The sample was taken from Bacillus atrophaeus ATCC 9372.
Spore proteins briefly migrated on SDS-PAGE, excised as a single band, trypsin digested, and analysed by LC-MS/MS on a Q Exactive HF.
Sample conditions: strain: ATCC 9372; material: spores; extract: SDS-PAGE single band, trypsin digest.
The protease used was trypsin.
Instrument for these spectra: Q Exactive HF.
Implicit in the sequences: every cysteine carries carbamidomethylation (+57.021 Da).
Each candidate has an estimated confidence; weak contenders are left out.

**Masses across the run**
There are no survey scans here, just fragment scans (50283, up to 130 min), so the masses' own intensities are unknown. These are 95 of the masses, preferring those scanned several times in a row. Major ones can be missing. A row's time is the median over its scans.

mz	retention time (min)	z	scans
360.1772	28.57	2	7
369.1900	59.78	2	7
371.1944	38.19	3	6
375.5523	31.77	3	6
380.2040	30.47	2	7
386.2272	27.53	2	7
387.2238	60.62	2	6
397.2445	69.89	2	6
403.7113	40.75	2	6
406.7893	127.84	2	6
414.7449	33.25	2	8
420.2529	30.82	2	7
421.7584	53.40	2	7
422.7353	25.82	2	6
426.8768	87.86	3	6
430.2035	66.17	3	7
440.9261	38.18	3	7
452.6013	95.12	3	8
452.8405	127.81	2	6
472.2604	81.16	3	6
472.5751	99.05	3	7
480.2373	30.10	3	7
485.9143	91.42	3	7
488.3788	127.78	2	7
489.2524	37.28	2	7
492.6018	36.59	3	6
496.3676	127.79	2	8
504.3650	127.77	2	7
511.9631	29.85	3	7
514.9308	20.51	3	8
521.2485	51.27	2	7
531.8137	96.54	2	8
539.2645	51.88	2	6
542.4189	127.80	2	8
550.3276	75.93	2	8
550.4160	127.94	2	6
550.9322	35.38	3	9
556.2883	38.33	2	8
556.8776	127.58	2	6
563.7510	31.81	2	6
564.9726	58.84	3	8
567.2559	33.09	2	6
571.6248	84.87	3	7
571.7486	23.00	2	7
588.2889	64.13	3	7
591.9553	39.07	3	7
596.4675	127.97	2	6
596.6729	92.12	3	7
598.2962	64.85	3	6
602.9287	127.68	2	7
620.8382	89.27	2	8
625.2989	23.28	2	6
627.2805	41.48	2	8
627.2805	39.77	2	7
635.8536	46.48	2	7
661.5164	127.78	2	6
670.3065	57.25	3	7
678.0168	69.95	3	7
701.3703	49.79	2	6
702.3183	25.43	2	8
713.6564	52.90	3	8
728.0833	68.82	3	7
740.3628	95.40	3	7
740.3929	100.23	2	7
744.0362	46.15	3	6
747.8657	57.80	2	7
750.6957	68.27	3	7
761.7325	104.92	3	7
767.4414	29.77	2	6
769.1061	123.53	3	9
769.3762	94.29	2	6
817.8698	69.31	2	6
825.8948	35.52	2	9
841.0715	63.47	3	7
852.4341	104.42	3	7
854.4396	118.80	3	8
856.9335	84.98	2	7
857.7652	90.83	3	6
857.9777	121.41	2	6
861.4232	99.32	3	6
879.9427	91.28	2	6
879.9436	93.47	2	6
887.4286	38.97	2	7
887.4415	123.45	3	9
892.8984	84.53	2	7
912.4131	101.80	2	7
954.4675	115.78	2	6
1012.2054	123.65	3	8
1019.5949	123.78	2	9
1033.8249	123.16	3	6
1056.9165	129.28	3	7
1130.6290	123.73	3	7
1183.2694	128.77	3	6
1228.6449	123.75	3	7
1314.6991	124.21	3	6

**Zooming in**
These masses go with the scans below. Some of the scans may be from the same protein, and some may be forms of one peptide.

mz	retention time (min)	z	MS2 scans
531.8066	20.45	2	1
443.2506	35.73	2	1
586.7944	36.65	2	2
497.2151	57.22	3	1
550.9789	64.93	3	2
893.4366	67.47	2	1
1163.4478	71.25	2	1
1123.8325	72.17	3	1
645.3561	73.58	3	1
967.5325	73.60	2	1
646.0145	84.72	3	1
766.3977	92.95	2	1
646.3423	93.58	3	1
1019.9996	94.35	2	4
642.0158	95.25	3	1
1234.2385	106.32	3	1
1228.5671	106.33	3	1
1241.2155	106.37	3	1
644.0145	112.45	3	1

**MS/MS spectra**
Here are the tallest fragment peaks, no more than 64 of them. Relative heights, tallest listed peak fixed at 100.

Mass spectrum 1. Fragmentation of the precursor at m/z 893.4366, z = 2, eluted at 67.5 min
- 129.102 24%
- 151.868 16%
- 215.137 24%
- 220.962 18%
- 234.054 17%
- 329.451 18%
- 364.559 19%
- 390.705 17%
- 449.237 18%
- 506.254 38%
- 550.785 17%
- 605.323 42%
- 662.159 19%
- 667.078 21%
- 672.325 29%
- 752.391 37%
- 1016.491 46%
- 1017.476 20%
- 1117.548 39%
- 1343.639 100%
Fragment assignments: 129.102 [y(1)-H2O], 215.137 [b(2)], 449.237 [y(4)], 506.254 [y(5)], 605.323 [y(6)], 672.325 [y(12)++], 752.391 [y(7)], 1016.491 [y(9)], 1117.548 [y(10)], 1343.639 [y(12)]
Match: ITNNPETTYFVGSSQK [99%]

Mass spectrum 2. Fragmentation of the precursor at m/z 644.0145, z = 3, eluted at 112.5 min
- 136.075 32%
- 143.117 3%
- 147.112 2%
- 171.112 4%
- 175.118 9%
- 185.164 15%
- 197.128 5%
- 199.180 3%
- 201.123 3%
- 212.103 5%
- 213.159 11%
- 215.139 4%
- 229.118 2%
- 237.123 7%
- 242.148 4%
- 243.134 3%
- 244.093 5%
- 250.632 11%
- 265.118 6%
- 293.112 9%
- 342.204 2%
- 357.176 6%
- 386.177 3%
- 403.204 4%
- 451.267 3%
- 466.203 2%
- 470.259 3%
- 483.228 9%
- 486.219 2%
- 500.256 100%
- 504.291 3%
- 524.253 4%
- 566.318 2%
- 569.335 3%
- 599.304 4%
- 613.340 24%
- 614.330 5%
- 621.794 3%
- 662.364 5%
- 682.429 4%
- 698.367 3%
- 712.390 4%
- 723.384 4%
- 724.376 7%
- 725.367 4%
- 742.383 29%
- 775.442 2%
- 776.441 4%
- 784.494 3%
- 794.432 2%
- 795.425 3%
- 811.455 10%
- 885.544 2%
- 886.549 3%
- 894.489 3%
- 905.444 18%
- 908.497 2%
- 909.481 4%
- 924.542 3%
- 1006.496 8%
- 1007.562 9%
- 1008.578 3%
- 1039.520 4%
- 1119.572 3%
Fragment assignments: 136.075 [Y immonium], 175.118 [y(1)], 185.164 [a(2)], 197.128 [int. LT-H2O], 201.123 [int. LD-CO], 212.103 [int. PN], 213.159 [b(2)], 215.139 [int. LT], 229.118 [int. LD], 237.123 [int. TY-CO], 242.148 [int. QL], 243.134 [int. LE], 244.093 [int. DQ], 250.632 [y(4)++], 265.118 [int. TY], 293.112 [int. YE], 342.204 [int. LLD], 357.176 [int. LDQ], 386.177 [y(3)-NH3], 403.204 [y(3)], 470.259 [int. LLDQ], 483.228 [y(4)-NH3], 486.219 [int. DQLE], 500.256 [y(4)], 613.340 [y(5)], 724.376 [y(6)-H2O], 742.383 [y(6)], 794.432 [b(7)-NH3], 811.455 [b(7)], 905.444 [y(7)], 924.542 [b(8)], 1006.496 [y(8)], 1119.572 [y(9)]
Match: VLLDQLELTYEIPNNR [99%]
Further peaks fit a co-eluting peptide: HSLIPNLLESVSYNLAR, 3+, precursor 642.69. Ions: 451.267 [b(4)], 662.364 [b(6)], 775.442 [b(7)], 909.481 [y(8)]

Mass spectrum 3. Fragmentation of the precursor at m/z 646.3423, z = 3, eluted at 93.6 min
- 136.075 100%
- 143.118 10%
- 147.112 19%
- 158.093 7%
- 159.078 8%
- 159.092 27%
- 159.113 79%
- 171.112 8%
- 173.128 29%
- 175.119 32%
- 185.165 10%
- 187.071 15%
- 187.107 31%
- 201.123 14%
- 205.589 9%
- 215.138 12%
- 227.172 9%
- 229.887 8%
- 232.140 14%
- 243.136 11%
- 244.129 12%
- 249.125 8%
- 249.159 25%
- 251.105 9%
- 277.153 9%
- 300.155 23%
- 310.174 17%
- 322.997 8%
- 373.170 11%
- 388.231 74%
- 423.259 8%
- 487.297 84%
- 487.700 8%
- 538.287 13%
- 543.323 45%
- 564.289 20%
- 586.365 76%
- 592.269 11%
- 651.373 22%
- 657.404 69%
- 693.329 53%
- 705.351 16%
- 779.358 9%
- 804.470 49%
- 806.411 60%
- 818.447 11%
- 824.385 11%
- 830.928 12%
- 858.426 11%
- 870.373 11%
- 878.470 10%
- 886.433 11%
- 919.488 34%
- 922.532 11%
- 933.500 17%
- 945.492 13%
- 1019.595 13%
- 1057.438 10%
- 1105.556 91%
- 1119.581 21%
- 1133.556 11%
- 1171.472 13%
Fragment assignments: 136.075 [Y immonium], 143.118 [int. IG-CO], 158.093 [y(1)-NH3], 171.112 [int. IG], 175.119 [y(1)], 187.071 [int. GE], 232.140 [y(2)], 244.129 [int. KN(deam)], 249.159 [a(2)], 277.153 [b(2)], 300.155 [int. IGE], 388.231 [y(4)], 487.297 [y(5)], 586.365 [y(6)], 657.404 [y(7)], 705.351 [b(6)], 804.470 [y(8)], 818.447 [b(7)], 830.928 [y(16)++], 858.426 [b(8)-NH3], 933.500 [y(9)], 1105.556 [a(10)], 1119.581 [y(11)], 1133.556 [b(10)]
Match: LYKN(deam)GQIGEEFAVVGVGR [85%]; else LYKNGQ(deam)IGEEFAVVGVGR [5%]
Positional isomers that this scan does not fully resolve.

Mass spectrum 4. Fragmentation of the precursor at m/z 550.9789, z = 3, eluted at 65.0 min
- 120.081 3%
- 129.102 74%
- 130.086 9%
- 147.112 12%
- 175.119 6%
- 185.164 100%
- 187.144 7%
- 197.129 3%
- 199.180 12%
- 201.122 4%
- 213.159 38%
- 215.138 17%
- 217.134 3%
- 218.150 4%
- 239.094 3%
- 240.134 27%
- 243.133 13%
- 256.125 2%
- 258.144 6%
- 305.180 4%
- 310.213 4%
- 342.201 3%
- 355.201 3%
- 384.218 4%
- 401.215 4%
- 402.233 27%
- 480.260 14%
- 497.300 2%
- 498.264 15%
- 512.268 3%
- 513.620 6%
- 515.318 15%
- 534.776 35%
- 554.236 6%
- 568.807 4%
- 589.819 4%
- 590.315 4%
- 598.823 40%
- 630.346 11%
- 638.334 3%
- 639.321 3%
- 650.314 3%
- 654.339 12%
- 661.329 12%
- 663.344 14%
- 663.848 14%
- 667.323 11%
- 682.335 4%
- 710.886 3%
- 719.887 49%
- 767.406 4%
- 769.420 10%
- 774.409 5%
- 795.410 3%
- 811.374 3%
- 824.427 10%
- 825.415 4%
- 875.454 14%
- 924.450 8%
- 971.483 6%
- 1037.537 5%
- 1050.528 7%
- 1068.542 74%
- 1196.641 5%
Fragment assignments: 120.081 [F immonium], 129.102 [y(1)-H2O], 130.086 [y(1)-NH3], 147.112 [y(1)], 185.164 [a(2)], 201.122 [y(2)-NH3], 213.159 [b(2)], 215.138 [int. IE-CO], 218.150 [y(2)], 240.134 [int. EK-H2O], 243.133 [int. IE], 258.144 [int. EK], 305.180 [y(3)], 342.201 [int. VIE], 402.233 [y(4)], 480.260 [y(13)+++], 515.318 [y(5)], 534.776 [y(10)++], 554.236 [int. PFGHD], 568.807 [b(10)++], 589.819 [y(11)-H2O++], 590.315 [y(11)-NH3++], 598.823 [y(11)++], 630.346 [y(6)], 654.339 [y(12)-H2O++], 663.344 [y(12)++], 663.848 [y(12)++ isotope], 667.323 [int. PFGHDL], 710.886 [y(13)-H2O++], 719.887 [y(13)++], 767.406 [y(7)], 769.420 [y(14)++], 824.427 [y(8)], 1050.528 [y(10)-H2O], 1068.542 [y(10)], 1196.641 [y(11)]
Match: LVIEKPFGHDLPSAK [99%]

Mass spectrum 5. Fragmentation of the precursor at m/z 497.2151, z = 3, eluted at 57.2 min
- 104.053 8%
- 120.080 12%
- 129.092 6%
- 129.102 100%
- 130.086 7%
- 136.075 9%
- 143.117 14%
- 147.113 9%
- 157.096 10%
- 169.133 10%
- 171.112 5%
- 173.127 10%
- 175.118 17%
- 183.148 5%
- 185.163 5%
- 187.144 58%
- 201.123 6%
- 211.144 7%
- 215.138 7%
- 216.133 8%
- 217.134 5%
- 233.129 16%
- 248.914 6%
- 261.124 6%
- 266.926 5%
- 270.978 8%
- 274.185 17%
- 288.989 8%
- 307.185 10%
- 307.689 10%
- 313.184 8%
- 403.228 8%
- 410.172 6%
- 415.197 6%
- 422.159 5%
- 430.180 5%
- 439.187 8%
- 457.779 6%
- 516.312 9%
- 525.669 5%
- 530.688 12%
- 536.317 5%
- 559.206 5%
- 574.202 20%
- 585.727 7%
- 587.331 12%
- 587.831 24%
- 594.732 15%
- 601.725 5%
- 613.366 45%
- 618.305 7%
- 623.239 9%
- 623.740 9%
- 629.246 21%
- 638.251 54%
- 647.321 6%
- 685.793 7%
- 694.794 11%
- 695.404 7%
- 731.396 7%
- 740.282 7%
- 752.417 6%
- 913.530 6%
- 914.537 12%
Fragment assignments: 104.053 [M immonium], 129.102 [y(1)-H2O], 130.086 [y(1)-NH3], 136.075 [Y immonium], 147.113 [y(1)], 187.144 [a(2)], 215.138 [b(2)], 415.197 [y(4)-NH3], 585.727 [y(11)-H2O++], 594.732 [y(11)++], 629.246 [y(12)-H2O++], 638.251 [y(12)++], 647.321 [y(7)], 685.793 [y(13)-H2O++], 694.794 [y(13)++]
Match: TLSPNYEAGSMGPK + a calcium ion in place of two protons (+37.947 Da) (site open) [40%]; else anything else [60%]

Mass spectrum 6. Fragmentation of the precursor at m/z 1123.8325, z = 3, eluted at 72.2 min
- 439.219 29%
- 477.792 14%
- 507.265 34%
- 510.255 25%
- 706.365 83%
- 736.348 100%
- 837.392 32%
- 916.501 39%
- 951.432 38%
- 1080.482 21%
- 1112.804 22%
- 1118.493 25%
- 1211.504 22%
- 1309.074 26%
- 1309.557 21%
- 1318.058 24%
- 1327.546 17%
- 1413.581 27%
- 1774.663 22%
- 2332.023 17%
Fragment assignments: 439.219 [y(3)], 507.265 [b(6)], 510.255 [y(4)], 706.365 [b(8)], 736.348 [y(6)], 837.392 [y(7)], 916.501 [b(10)], 951.432 [y(8)], 1211.504 [y(10)], 1309.074 [b(24)-NH3++], 1413.581 [y(12)], 1774.663 [y(15)]
Match: LGGAAHAQPIKLDYCSNCSDEMNTPEAYEK [90%]

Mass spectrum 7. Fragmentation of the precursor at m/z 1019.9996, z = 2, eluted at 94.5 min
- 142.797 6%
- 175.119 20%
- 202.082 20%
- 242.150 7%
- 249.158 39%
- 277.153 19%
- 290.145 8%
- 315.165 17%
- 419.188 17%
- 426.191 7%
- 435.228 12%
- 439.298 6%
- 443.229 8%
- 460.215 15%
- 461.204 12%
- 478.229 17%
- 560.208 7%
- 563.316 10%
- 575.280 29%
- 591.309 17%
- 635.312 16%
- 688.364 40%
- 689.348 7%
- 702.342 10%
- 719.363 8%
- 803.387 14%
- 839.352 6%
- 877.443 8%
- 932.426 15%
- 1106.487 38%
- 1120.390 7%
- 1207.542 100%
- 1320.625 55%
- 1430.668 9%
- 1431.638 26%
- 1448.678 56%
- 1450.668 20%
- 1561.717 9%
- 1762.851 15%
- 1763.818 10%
Fragment assignments: 175.119 [y(1)], 202.082 [int. SN], 242.150 [int. IQ], 249.158 [a(2)], 277.153 [b(2)], 290.145 [y(2)], 315.165 [int. ISN], 419.188 [y(3)], 460.215 [b(4)-H2O], 461.204 [b(4)-NH3], 478.229 [b(4)], 563.316 [a(5)], 575.280 [y(5)], 591.309 [b(5)], 688.364 [y(6)], 702.342 [b(6)-NH3], 719.363 [b(6)], 803.387 [y(7)], 932.426 [y(8)], 1106.487 [y(10)], 1207.542 [y(11)], 1320.625 [y(12)], 1430.668 [y(13)-H2O], 1431.638 [y(13)-NH3], 1448.678 [y(13)], 1762.851 [y(16)]
Match: YISNIQITSSEDLGVEDR [99%]

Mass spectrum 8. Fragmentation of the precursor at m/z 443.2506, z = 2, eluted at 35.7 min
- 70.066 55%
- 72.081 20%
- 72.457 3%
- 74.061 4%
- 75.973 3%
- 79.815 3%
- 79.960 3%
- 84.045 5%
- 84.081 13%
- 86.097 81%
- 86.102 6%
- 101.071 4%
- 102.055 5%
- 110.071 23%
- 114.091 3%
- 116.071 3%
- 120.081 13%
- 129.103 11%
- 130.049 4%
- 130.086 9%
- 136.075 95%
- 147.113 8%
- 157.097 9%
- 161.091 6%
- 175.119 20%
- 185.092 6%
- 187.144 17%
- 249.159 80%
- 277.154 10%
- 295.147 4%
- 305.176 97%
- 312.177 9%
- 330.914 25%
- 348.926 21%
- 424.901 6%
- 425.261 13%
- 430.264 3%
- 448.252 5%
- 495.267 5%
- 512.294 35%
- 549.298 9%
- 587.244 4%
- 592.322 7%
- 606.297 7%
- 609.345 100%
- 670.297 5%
Fragment assignments: 70.066 [P immonium], 86.097 [L/I immonium], 110.071 [H immonium], 136.075 [Y immonium], 157.097 [int. PS-CO], 175.119 [y(1)], 185.092 [int. PS], 249.159 [a(2)], 277.154 [b(2)], 305.176 [y(5)++], 312.177 [y(2)], 425.261 [y(3)], 495.267 [y(4)-NH3], 512.294 [y(4)], 592.322 [y(5)-NH3], 609.345 [y(5)]
Match: LYPSIHR [99%]

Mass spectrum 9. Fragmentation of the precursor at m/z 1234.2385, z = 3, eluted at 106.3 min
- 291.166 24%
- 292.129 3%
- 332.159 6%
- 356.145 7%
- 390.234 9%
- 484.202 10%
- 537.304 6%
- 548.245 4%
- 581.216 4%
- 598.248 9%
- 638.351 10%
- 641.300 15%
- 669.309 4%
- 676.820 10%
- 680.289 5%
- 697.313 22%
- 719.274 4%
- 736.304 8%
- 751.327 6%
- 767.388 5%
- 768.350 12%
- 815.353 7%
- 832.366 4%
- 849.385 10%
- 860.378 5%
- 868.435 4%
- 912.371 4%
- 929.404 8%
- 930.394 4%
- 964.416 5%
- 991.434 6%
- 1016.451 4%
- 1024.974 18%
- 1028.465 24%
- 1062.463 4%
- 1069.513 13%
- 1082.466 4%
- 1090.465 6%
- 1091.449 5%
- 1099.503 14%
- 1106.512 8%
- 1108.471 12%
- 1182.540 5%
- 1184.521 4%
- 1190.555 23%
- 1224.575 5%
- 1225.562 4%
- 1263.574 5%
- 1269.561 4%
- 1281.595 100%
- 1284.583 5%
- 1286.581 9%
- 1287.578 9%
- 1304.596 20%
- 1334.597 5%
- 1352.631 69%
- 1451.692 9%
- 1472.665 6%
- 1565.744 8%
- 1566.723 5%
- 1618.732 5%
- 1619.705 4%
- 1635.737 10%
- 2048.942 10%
Fragment assignments: 291.166 [y(3)], 292.129 [int. QY], 332.159 [int. AYP], 356.145 [int. PEE], 390.234 [y(4)], 484.202 [int. PEEQ], 537.304 [y(5)], 548.245 [b(5)], 598.248 [int. PEEQN], 638.351 [y(6)], 641.300 [y(12)++], 676.820 [y(13)++], 697.313 [int. PEEQNV], 719.274 [b(7)-NH3], 736.304 [b(7)], 767.388 [y(7)], 832.366 [b(8)-NH3], 849.385 [b(8)], 868.435 [y(8)], 964.416 [b(9)], 1016.451 [y(19)-NH3++], 1024.974 [y(19)++], 1069.513 [y(10)], 1090.465 [b(11)-H2O], 1091.449 [b(11)-NH3], 1106.512 [y(20)++], 1108.471 [b(11)], 1263.574 [y(12)-H2O], 1281.595 [y(12)], 1286.581 [b(13)-H2O], 1287.578 [b(13)-NH3], 1304.596 [b(13)], 1352.631 [y(13)], 1451.692 [y(14)], 1565.744 [y(15)], 2048.942 [y(19)]
Match: GQYQAGMIDGSPVP(ox)AYPEEQNVAPDSNTETFVSGK via the M+1 peak [80%]; else GQYQAGMIDGSP(ox)VPAYPEEQNVAPDSNTETFVSGK via the M+1 peak [5%]; else anything else [15%]
Positional isomers that this scan does not fully resolve.

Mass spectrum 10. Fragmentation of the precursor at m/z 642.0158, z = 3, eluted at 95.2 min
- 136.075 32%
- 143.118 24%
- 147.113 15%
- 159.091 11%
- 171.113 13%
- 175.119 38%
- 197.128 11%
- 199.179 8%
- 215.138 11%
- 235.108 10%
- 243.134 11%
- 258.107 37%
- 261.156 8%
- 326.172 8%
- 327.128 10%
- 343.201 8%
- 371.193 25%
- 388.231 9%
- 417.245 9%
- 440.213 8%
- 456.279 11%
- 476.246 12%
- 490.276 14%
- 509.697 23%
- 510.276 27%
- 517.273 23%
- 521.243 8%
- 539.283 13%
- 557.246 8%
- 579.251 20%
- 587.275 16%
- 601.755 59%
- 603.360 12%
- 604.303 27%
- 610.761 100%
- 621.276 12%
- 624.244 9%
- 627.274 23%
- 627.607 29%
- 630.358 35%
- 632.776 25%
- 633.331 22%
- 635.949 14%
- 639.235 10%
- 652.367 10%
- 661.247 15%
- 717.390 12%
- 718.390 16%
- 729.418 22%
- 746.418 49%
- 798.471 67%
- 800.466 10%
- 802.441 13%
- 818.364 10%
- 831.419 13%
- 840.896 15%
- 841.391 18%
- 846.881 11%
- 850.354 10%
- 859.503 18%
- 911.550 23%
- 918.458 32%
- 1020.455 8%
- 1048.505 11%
Fragment assignments: 147.113 [y(1)], 476.246 [y(4)], 587.275 [y(5)-NH3], 604.303 [y(5)], 633.331 [b(6)], 717.390 [y(6)], 746.418 [b(7)], 859.503 [b(8)], 918.458 [y(8)], 1048.505 [y(9)-NH3]
Match: SGNKFVILFSNIQNNTK [99%]
Further peaks fit a co-eluting peptide: GAEILPNDIVIK, 2+, precursor 641.37. Ions: 258.107 [b(3)], 371.193 [b(4)], 798.471 [y(7)], 911.550 [y(8)]

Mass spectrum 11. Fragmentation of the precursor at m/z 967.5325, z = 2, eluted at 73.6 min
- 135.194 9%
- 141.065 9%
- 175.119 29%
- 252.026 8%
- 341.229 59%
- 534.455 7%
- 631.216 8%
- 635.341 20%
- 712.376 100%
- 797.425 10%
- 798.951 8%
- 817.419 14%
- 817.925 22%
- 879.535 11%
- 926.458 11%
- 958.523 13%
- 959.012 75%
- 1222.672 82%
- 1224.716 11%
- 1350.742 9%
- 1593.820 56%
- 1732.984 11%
Fragment assignments: 175.119 [y(1)], 341.229 [b(3)], 712.376 [y(5)], 797.425 [y(13)++], 879.535 [b(8)], 926.458 [y(7)], 958.523 [prec-H2O++], 959.012 [prec-NH3++], 1222.672 [b(11)], 1350.742 [b(12)], 1593.820 [y(13)]
Match: ALRPIAKEEVDQYFVR [90%]

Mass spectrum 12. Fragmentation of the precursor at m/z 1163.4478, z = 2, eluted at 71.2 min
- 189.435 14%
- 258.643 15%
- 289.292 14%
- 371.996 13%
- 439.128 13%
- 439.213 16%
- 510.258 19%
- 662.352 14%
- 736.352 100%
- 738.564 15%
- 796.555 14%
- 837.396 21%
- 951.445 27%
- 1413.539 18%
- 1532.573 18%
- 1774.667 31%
Relative to scan 6, the neutral mass is about 1043.59 Da lighter. Recurring here: scan 6's y(3), y(4), y(6), y(7), y(8) and y(15).
Fragment assignments: 439.128 [int. DYC], 439.213 [y(3)], 510.258 [y(4)], 736.352 [y(6)], 837.396 [y(7)], 951.445 [y(8)], 1774.667 [y(15)]
Match: LDYCSNCSDEMNTPEAYEK [90%]

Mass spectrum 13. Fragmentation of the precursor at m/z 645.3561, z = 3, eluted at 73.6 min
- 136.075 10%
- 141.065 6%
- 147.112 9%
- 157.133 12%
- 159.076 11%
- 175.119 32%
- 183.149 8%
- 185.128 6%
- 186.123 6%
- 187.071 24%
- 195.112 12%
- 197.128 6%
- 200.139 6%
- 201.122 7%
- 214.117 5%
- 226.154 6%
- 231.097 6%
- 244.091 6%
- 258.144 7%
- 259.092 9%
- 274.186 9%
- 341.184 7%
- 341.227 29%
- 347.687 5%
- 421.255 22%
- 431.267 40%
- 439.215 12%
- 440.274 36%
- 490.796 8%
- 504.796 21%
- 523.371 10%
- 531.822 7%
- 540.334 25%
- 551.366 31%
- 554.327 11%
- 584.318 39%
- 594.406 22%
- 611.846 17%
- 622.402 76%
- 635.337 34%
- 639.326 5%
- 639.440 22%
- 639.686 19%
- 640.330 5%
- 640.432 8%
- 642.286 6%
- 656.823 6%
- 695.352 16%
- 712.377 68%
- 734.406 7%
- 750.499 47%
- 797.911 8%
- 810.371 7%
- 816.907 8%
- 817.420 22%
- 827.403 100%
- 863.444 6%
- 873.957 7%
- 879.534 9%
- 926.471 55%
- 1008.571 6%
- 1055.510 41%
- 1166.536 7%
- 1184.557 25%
Same neutral mass as scan 11, at another charge and at about the same time. Recurring here: scan 11's b(3), b(8), y(1), y(5) and y(7).
Fragment assignments: 136.075 [Y immonium], 157.133 [a(2)], 175.119 [y(1)], 185.128 [b(2)], 200.139 [int. AK], 231.097 [int. EE-CO], 244.091 [int. DQ], 258.144 [int. KE], 259.092 [int. EE], 274.186 [y(2)], 341.227 [b(3)], 421.255 [y(3)], 431.267 [b(8)-H2O++], 440.274 [b(8)++], 504.796 [b(9)++], 523.371 [a(5)], 551.366 [b(5)], 554.327 [b(10)++], 584.318 [y(4)], 594.406 [a(6)], 611.846 [b(11)++], 622.402 [b(6)], 656.823 [y(10)++], 695.352 [y(5)-NH3], 712.377 [y(5)], 750.499 [b(7)], 810.371 [y(6)-NH3], 827.403 [y(6)], 879.534 [b(8)], 926.471 [y(7)], 1055.510 [y(8)], 1166.536 [y(9)-H2O], 1184.557 [y(9)]
Match: ALRPIAKEEVDQYFVR [99%]
Further peaks fit a co-eluting peptide: GELPKDWDKEVPVYEK, 3+, precursor 644.66. Ions: 147.112 [y(1)], 187.071 [b(2)], 439.215 [y(3)], 635.337 [y(5)], 640.330 [b(6)], 734.406 [y(6)], 863.444 [y(7)]

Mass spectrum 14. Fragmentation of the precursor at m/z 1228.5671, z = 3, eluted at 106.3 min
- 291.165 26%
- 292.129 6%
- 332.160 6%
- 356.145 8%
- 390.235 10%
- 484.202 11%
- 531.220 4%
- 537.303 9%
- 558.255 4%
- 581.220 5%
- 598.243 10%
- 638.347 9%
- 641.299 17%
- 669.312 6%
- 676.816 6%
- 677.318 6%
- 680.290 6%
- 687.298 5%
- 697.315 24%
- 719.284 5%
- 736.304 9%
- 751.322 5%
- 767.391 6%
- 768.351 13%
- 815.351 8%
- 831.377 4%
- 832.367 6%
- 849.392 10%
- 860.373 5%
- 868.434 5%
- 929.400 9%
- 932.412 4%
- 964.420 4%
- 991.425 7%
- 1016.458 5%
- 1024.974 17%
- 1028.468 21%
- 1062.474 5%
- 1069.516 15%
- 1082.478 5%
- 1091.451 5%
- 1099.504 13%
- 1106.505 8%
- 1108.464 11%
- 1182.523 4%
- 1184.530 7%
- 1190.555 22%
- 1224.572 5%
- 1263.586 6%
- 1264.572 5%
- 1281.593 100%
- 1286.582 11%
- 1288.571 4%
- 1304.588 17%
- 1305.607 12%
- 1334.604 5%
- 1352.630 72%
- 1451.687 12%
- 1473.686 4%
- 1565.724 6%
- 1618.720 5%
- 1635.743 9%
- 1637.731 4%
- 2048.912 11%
Fragment assignments: 291.165 [y(3)], 292.129 [int. QY], 332.160 [int. PAY], 356.145 [int. PEE], 390.235 [y(4)], 484.202 [int. PEEQ], 531.220 [b(5)-NH3], 537.303 [y(5)], 558.255 [int. PAYPE], 598.243 [int. PEEQN], 638.347 [y(6)], 641.299 [y(12)++], 676.816 [y(13)++], 677.318 [y(13)++ isotope], 687.298 [int. PAYPEE], 697.315 [int. PEEQNV], 719.284 [b(7)-NH3], 736.304 [b(7)], 767.391 [y(7)], 831.377 [b(8)-H2O], 832.367 [b(8)-NH3], 849.392 [b(8)], 868.434 [y(8)], 964.420 [b(9)], 1016.458 [y(19)-NH3++], 1024.974 [y(19)++], 1069.516 [y(10)], 1091.451 [b(11)-NH3], 1106.505 [y(20)++], 1108.464 [b(11)], 1184.530 [y(11)], 1190.555 [y(22)++], 1263.586 [y(12)-H2O], 1264.572 [y(12)-NH3], 1281.593 [y(12)], 1286.582 [b(13)-H2O], 1304.588 [b(13)], 1334.604 [y(13)-H2O], 1352.630 [y(13)], 1451.687 [y(14)], 1565.724 [y(15)], 1618.720 [b(16)-NH3], 1635.743 [b(16)], 2048.912 [y(19)]
Match: GQYQAGMIDGSPVPAYPEEQNVAPDSNTETFVSGK [99%]

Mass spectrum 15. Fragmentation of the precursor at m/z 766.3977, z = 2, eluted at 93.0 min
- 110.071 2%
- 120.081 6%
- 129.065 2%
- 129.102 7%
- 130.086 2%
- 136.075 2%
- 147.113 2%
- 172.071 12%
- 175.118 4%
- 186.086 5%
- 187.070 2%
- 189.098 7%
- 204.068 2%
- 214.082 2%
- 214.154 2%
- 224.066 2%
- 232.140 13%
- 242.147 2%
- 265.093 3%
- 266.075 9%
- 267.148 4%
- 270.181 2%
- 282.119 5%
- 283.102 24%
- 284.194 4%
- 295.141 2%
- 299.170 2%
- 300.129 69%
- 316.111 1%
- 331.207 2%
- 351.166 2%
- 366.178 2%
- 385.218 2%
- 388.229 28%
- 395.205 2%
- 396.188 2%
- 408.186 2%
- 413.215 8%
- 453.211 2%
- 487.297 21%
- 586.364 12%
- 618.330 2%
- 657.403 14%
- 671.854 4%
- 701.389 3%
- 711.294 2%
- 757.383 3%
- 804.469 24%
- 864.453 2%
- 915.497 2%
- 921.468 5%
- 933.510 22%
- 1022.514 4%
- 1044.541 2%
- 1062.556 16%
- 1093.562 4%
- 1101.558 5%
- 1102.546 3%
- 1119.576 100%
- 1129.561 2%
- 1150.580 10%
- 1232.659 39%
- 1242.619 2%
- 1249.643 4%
Against scan 3, the neutral mass is about 405.22 Da lighter. Recurring here: that scan's y(2), y(4), y(5), y(6), y(7), y(8), y(9) and y(11). Moved by the same mass: that scan's b(6) to 300.129 (b(3) here), b(7) to 413.215 (b(4) here).
Fragment assignments: 120.081 [F immonium], 172.071 [b(2)], 175.118 [y(1)], 186.086 [int. GQ], 187.070 [int. GE], 214.154 [int. QI-CO], 232.140 [y(2)], 242.147 [int. QI], 270.181 [int. AVV], 282.119 [b(3)-H2O], 283.102 [b(3)-NH3], 299.170 [int. GQI], 300.129 [b(3)], 316.111 [int. GEE], 331.207 [y(3)], 385.218 [a(4)], 388.229 [y(4)], 395.205 [b(4)-H2O], 396.188 [b(4)-NH3], 413.215 [b(4)], 453.211 [b(5)-NH3], 487.297 [y(5)], 586.364 [y(6)], 657.403 [y(7)], 671.854 [y(13)-H2O++], 711.294 [b(7)-NH3], 757.383 [prec-H2O++], 804.469 [y(8)], 915.497 [y(9)-H2O], 933.510 [y(9)], 1044.541 [y(10)-H2O], 1062.556 [y(10)], 1101.558 [y(11)-H2O], 1102.546 [y(11)-NH3], 1119.576 [y(11)], 1232.659 [y(12)]
Match: NGQIGEEFAVVGVGR [99%]

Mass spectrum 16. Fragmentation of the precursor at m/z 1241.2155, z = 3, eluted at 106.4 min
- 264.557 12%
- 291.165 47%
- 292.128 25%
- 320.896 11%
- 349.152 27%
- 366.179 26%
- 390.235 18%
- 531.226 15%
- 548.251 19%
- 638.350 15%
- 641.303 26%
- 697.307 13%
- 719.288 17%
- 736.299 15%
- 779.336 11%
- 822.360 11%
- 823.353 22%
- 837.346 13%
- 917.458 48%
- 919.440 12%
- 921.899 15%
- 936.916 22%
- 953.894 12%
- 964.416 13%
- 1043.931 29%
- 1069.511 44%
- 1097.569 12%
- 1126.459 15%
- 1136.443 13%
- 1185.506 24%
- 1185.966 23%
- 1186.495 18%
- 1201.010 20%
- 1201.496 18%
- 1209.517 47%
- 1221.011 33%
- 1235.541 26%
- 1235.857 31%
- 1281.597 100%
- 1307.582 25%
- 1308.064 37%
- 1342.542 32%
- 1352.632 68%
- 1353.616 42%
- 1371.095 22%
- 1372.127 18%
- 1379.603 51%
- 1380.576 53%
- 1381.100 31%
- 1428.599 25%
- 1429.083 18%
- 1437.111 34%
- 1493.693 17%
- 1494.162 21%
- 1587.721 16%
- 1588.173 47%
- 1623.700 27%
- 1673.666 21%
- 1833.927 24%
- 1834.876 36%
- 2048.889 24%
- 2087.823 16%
Fragment assignments: 291.165 [y(3)], 292.128 [int. QY], 349.152 [b(3)], 390.235 [y(4)], 531.226 [b(5)-NH3], 548.251 [b(5)], 638.350 [y(6)], 641.303 [y(12)++], 719.288 [b(7)-NH3], 736.299 [b(7)], 964.416 [b(9)], 1043.931 [y(19)++], 1069.511 [y(10)], 1201.010 [y(22)-NH3++], 1209.517 [y(22)++], 1235.541 [prec-NH3+++], 1281.597 [y(12)], 1307.582 [y(24)++], 1352.632 [y(13)], 1371.095 [y(26)-NH3++], 1379.603 [y(26)++], 1428.599 [y(27)-NH3++], 1437.111 [y(27)++], 1493.693 [y(28)++], 1587.721 [y(30)++]
Match: GQYQAGMIDGSPVPAYPEEQNVAPDSNTETFVSGK + a calcium ion in place of two protons (+37.947 Da) (site open) [40%]; else anything else [60%]

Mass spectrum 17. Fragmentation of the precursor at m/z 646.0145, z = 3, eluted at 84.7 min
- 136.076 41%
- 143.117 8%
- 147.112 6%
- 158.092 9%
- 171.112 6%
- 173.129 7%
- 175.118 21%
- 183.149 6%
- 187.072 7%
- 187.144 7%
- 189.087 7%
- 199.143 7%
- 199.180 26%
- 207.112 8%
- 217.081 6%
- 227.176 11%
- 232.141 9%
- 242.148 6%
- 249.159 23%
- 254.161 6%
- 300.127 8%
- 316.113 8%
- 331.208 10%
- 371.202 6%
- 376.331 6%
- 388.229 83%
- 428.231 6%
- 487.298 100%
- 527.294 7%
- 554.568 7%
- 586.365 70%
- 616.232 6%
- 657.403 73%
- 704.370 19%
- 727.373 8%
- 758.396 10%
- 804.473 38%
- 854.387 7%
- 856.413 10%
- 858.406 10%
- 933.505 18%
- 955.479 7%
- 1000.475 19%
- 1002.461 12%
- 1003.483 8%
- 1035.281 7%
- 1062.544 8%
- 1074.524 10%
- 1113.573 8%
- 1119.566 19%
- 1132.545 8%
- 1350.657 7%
Compared with scan 3, this peptide measures about 0.98 Da lighter. The peaks in common include scan 3's y(2), y(4), y(5), y(6), y(7), y(8), y(9) and y(11). Moved by the same mass: scan 3's b(6) to 704.370.
Fragment assignments: 136.076 [Y immonium], 143.117 [int. IG-CO], 158.092 [y(1)-NH3], 171.112 [int. IG], 175.118 [y(1)], 187.072 [int. GE], 199.143 [int. VV], 232.141 [y(2)], 242.148 [int. QI], 249.159 [a(2)], 300.127 [int. NGQ], 316.113 [int. GEE], 331.208 [y(3)], 371.202 [y(4)-NH3], 388.229 [y(4)], 487.298 [y(5)], 586.365 [y(6)], 657.403 [y(7)], 704.370 [b(6)], 804.473 [y(8)], 933.505 [y(9)], 1062.544 [y(10)], 1119.566 [y(11)], 1132.545 [b(10)], 1350.657 [b(12)]
Match: LYKNGQIGEEFAVVGVGR [99%]

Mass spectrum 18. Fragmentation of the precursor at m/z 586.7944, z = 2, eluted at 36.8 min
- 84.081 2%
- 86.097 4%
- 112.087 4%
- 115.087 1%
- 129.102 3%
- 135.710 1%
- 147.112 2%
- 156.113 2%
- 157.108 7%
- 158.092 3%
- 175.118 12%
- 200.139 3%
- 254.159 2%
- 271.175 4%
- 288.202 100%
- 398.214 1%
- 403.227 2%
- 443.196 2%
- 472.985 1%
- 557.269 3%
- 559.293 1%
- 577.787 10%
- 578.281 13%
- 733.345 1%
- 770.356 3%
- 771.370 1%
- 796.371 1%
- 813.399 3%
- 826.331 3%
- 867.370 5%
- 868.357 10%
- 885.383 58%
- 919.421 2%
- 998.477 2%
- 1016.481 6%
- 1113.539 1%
Fragment assignments: 86.097 [L/I immonium], 112.087 [R-NH3 immonium], 157.108 [y(1)-H2O], 158.092 [y(1)-NH3], 175.118 [y(1)], 254.159 [b(2)], 271.175 [y(2)-NH3], 288.202 [y(2)], 403.227 [y(3)], 443.196 [b(7)++], 577.787 [prec-H2O++], 578.281 [prec-NH3++], 733.345 [y(6)], 770.356 [b(6)], 867.370 [b(7)-H2O], 868.357 [b(7)-NH3], 885.383 [b(7)], 919.421 [y(7)], 998.477 [b(8)], 1016.481 [y(8)]
Match: RPWSNEDLR [99%]

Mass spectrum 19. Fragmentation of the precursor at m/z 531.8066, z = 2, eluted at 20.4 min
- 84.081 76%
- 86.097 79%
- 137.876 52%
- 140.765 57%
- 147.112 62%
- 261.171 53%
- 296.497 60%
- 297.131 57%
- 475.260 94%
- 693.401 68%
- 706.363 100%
Fragment assignments: 84.081 [K-NH3 immonium], 86.097 [L/I immonium], 147.112 [y(1)], 475.260 [y(10)++], 693.401 [y(6)], 706.363 [b(8)]
Match: LGGAAHAQPIK [90%]

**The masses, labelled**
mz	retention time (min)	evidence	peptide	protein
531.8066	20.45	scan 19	LGGAAHAQPIK	zwf
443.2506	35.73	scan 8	LYPSIHR	zwf
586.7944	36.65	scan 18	RPWSNEDLR	zwf
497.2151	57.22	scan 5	TLSPNYEAGSMGPK and a calcium ion in place of two protons (+37.947 Da), position not fixed by the fragments (only a guess)	zwf, if the peptide is right
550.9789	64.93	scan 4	LVIEKPFGHDLPSAK	zwf
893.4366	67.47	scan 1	ITNNPETTYFVGSSQK	Penicillin-binding endopeptidase X (A0ABM5LWJ6)
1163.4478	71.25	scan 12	LDYCSNCSDEMNTPEAYEK	zwf
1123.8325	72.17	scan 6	LGGAAHAQPIKLDYCSNCSDEMNTPEAYEK	zwf
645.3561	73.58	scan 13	ALRPIAKEEVDQYFVR	zwf
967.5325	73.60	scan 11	ALRPIAKEEVDQYFVR	zwf
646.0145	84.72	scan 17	LYKNGQIGEEFAVVGVGR	zwf
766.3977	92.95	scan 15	NGQIGEEFAVVGVGR	zwf
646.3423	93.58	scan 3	LYKN(deam)GQIGEEFAVVGVGR (site uncertain)	zwf
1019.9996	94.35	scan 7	YISNIQITSSEDLGVEDR	zwf
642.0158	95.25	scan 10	SGNKFVILFSNIQNNTK	Penicillin-binding endopeptidase X (A0ABM5LWJ6)
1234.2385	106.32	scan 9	GQYQAGMIDGSPVP(ox)AYPEEQNVAPDSNTETFVSGK via the M+1 peak (site uncertain)	zwf
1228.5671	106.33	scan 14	GQYQAGMIDGSPVPAYPEEQNVAPDSNTETFVSGK	zwf
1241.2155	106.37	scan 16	GQYQAGMIDGSPVPAYPEEQNVAPDSNTETFVSGK with a calcium ion in place of two protons (+37.947 Da); the site is not settled (only a guess)	zwf, if the peptide is right
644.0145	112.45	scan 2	VLLDQLELTYEIPNNR	zwf

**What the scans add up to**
- Scans 1 and 10: 2 peptides of Penicillin-binding endopeptidase X (BATR1942_06275, A0ABM5LWJ6). These scans cover residues 127-142 and 366-382 of its 409 residues.
- Scans 2, 3, 4, 6, 7, 8, 9, 11, 12, 13, 14, 15, 17, 18 and 19: 12 peptides of Glucose-6-phosphate 1-dehydrogenase (zwf, A0ABN3ZDJ3). These scans cover residues 26-59, 99-114, 146-160, 208-225, 273-323 and 394-423 of its 490 residues. Scans 5 and 16 may belong here too.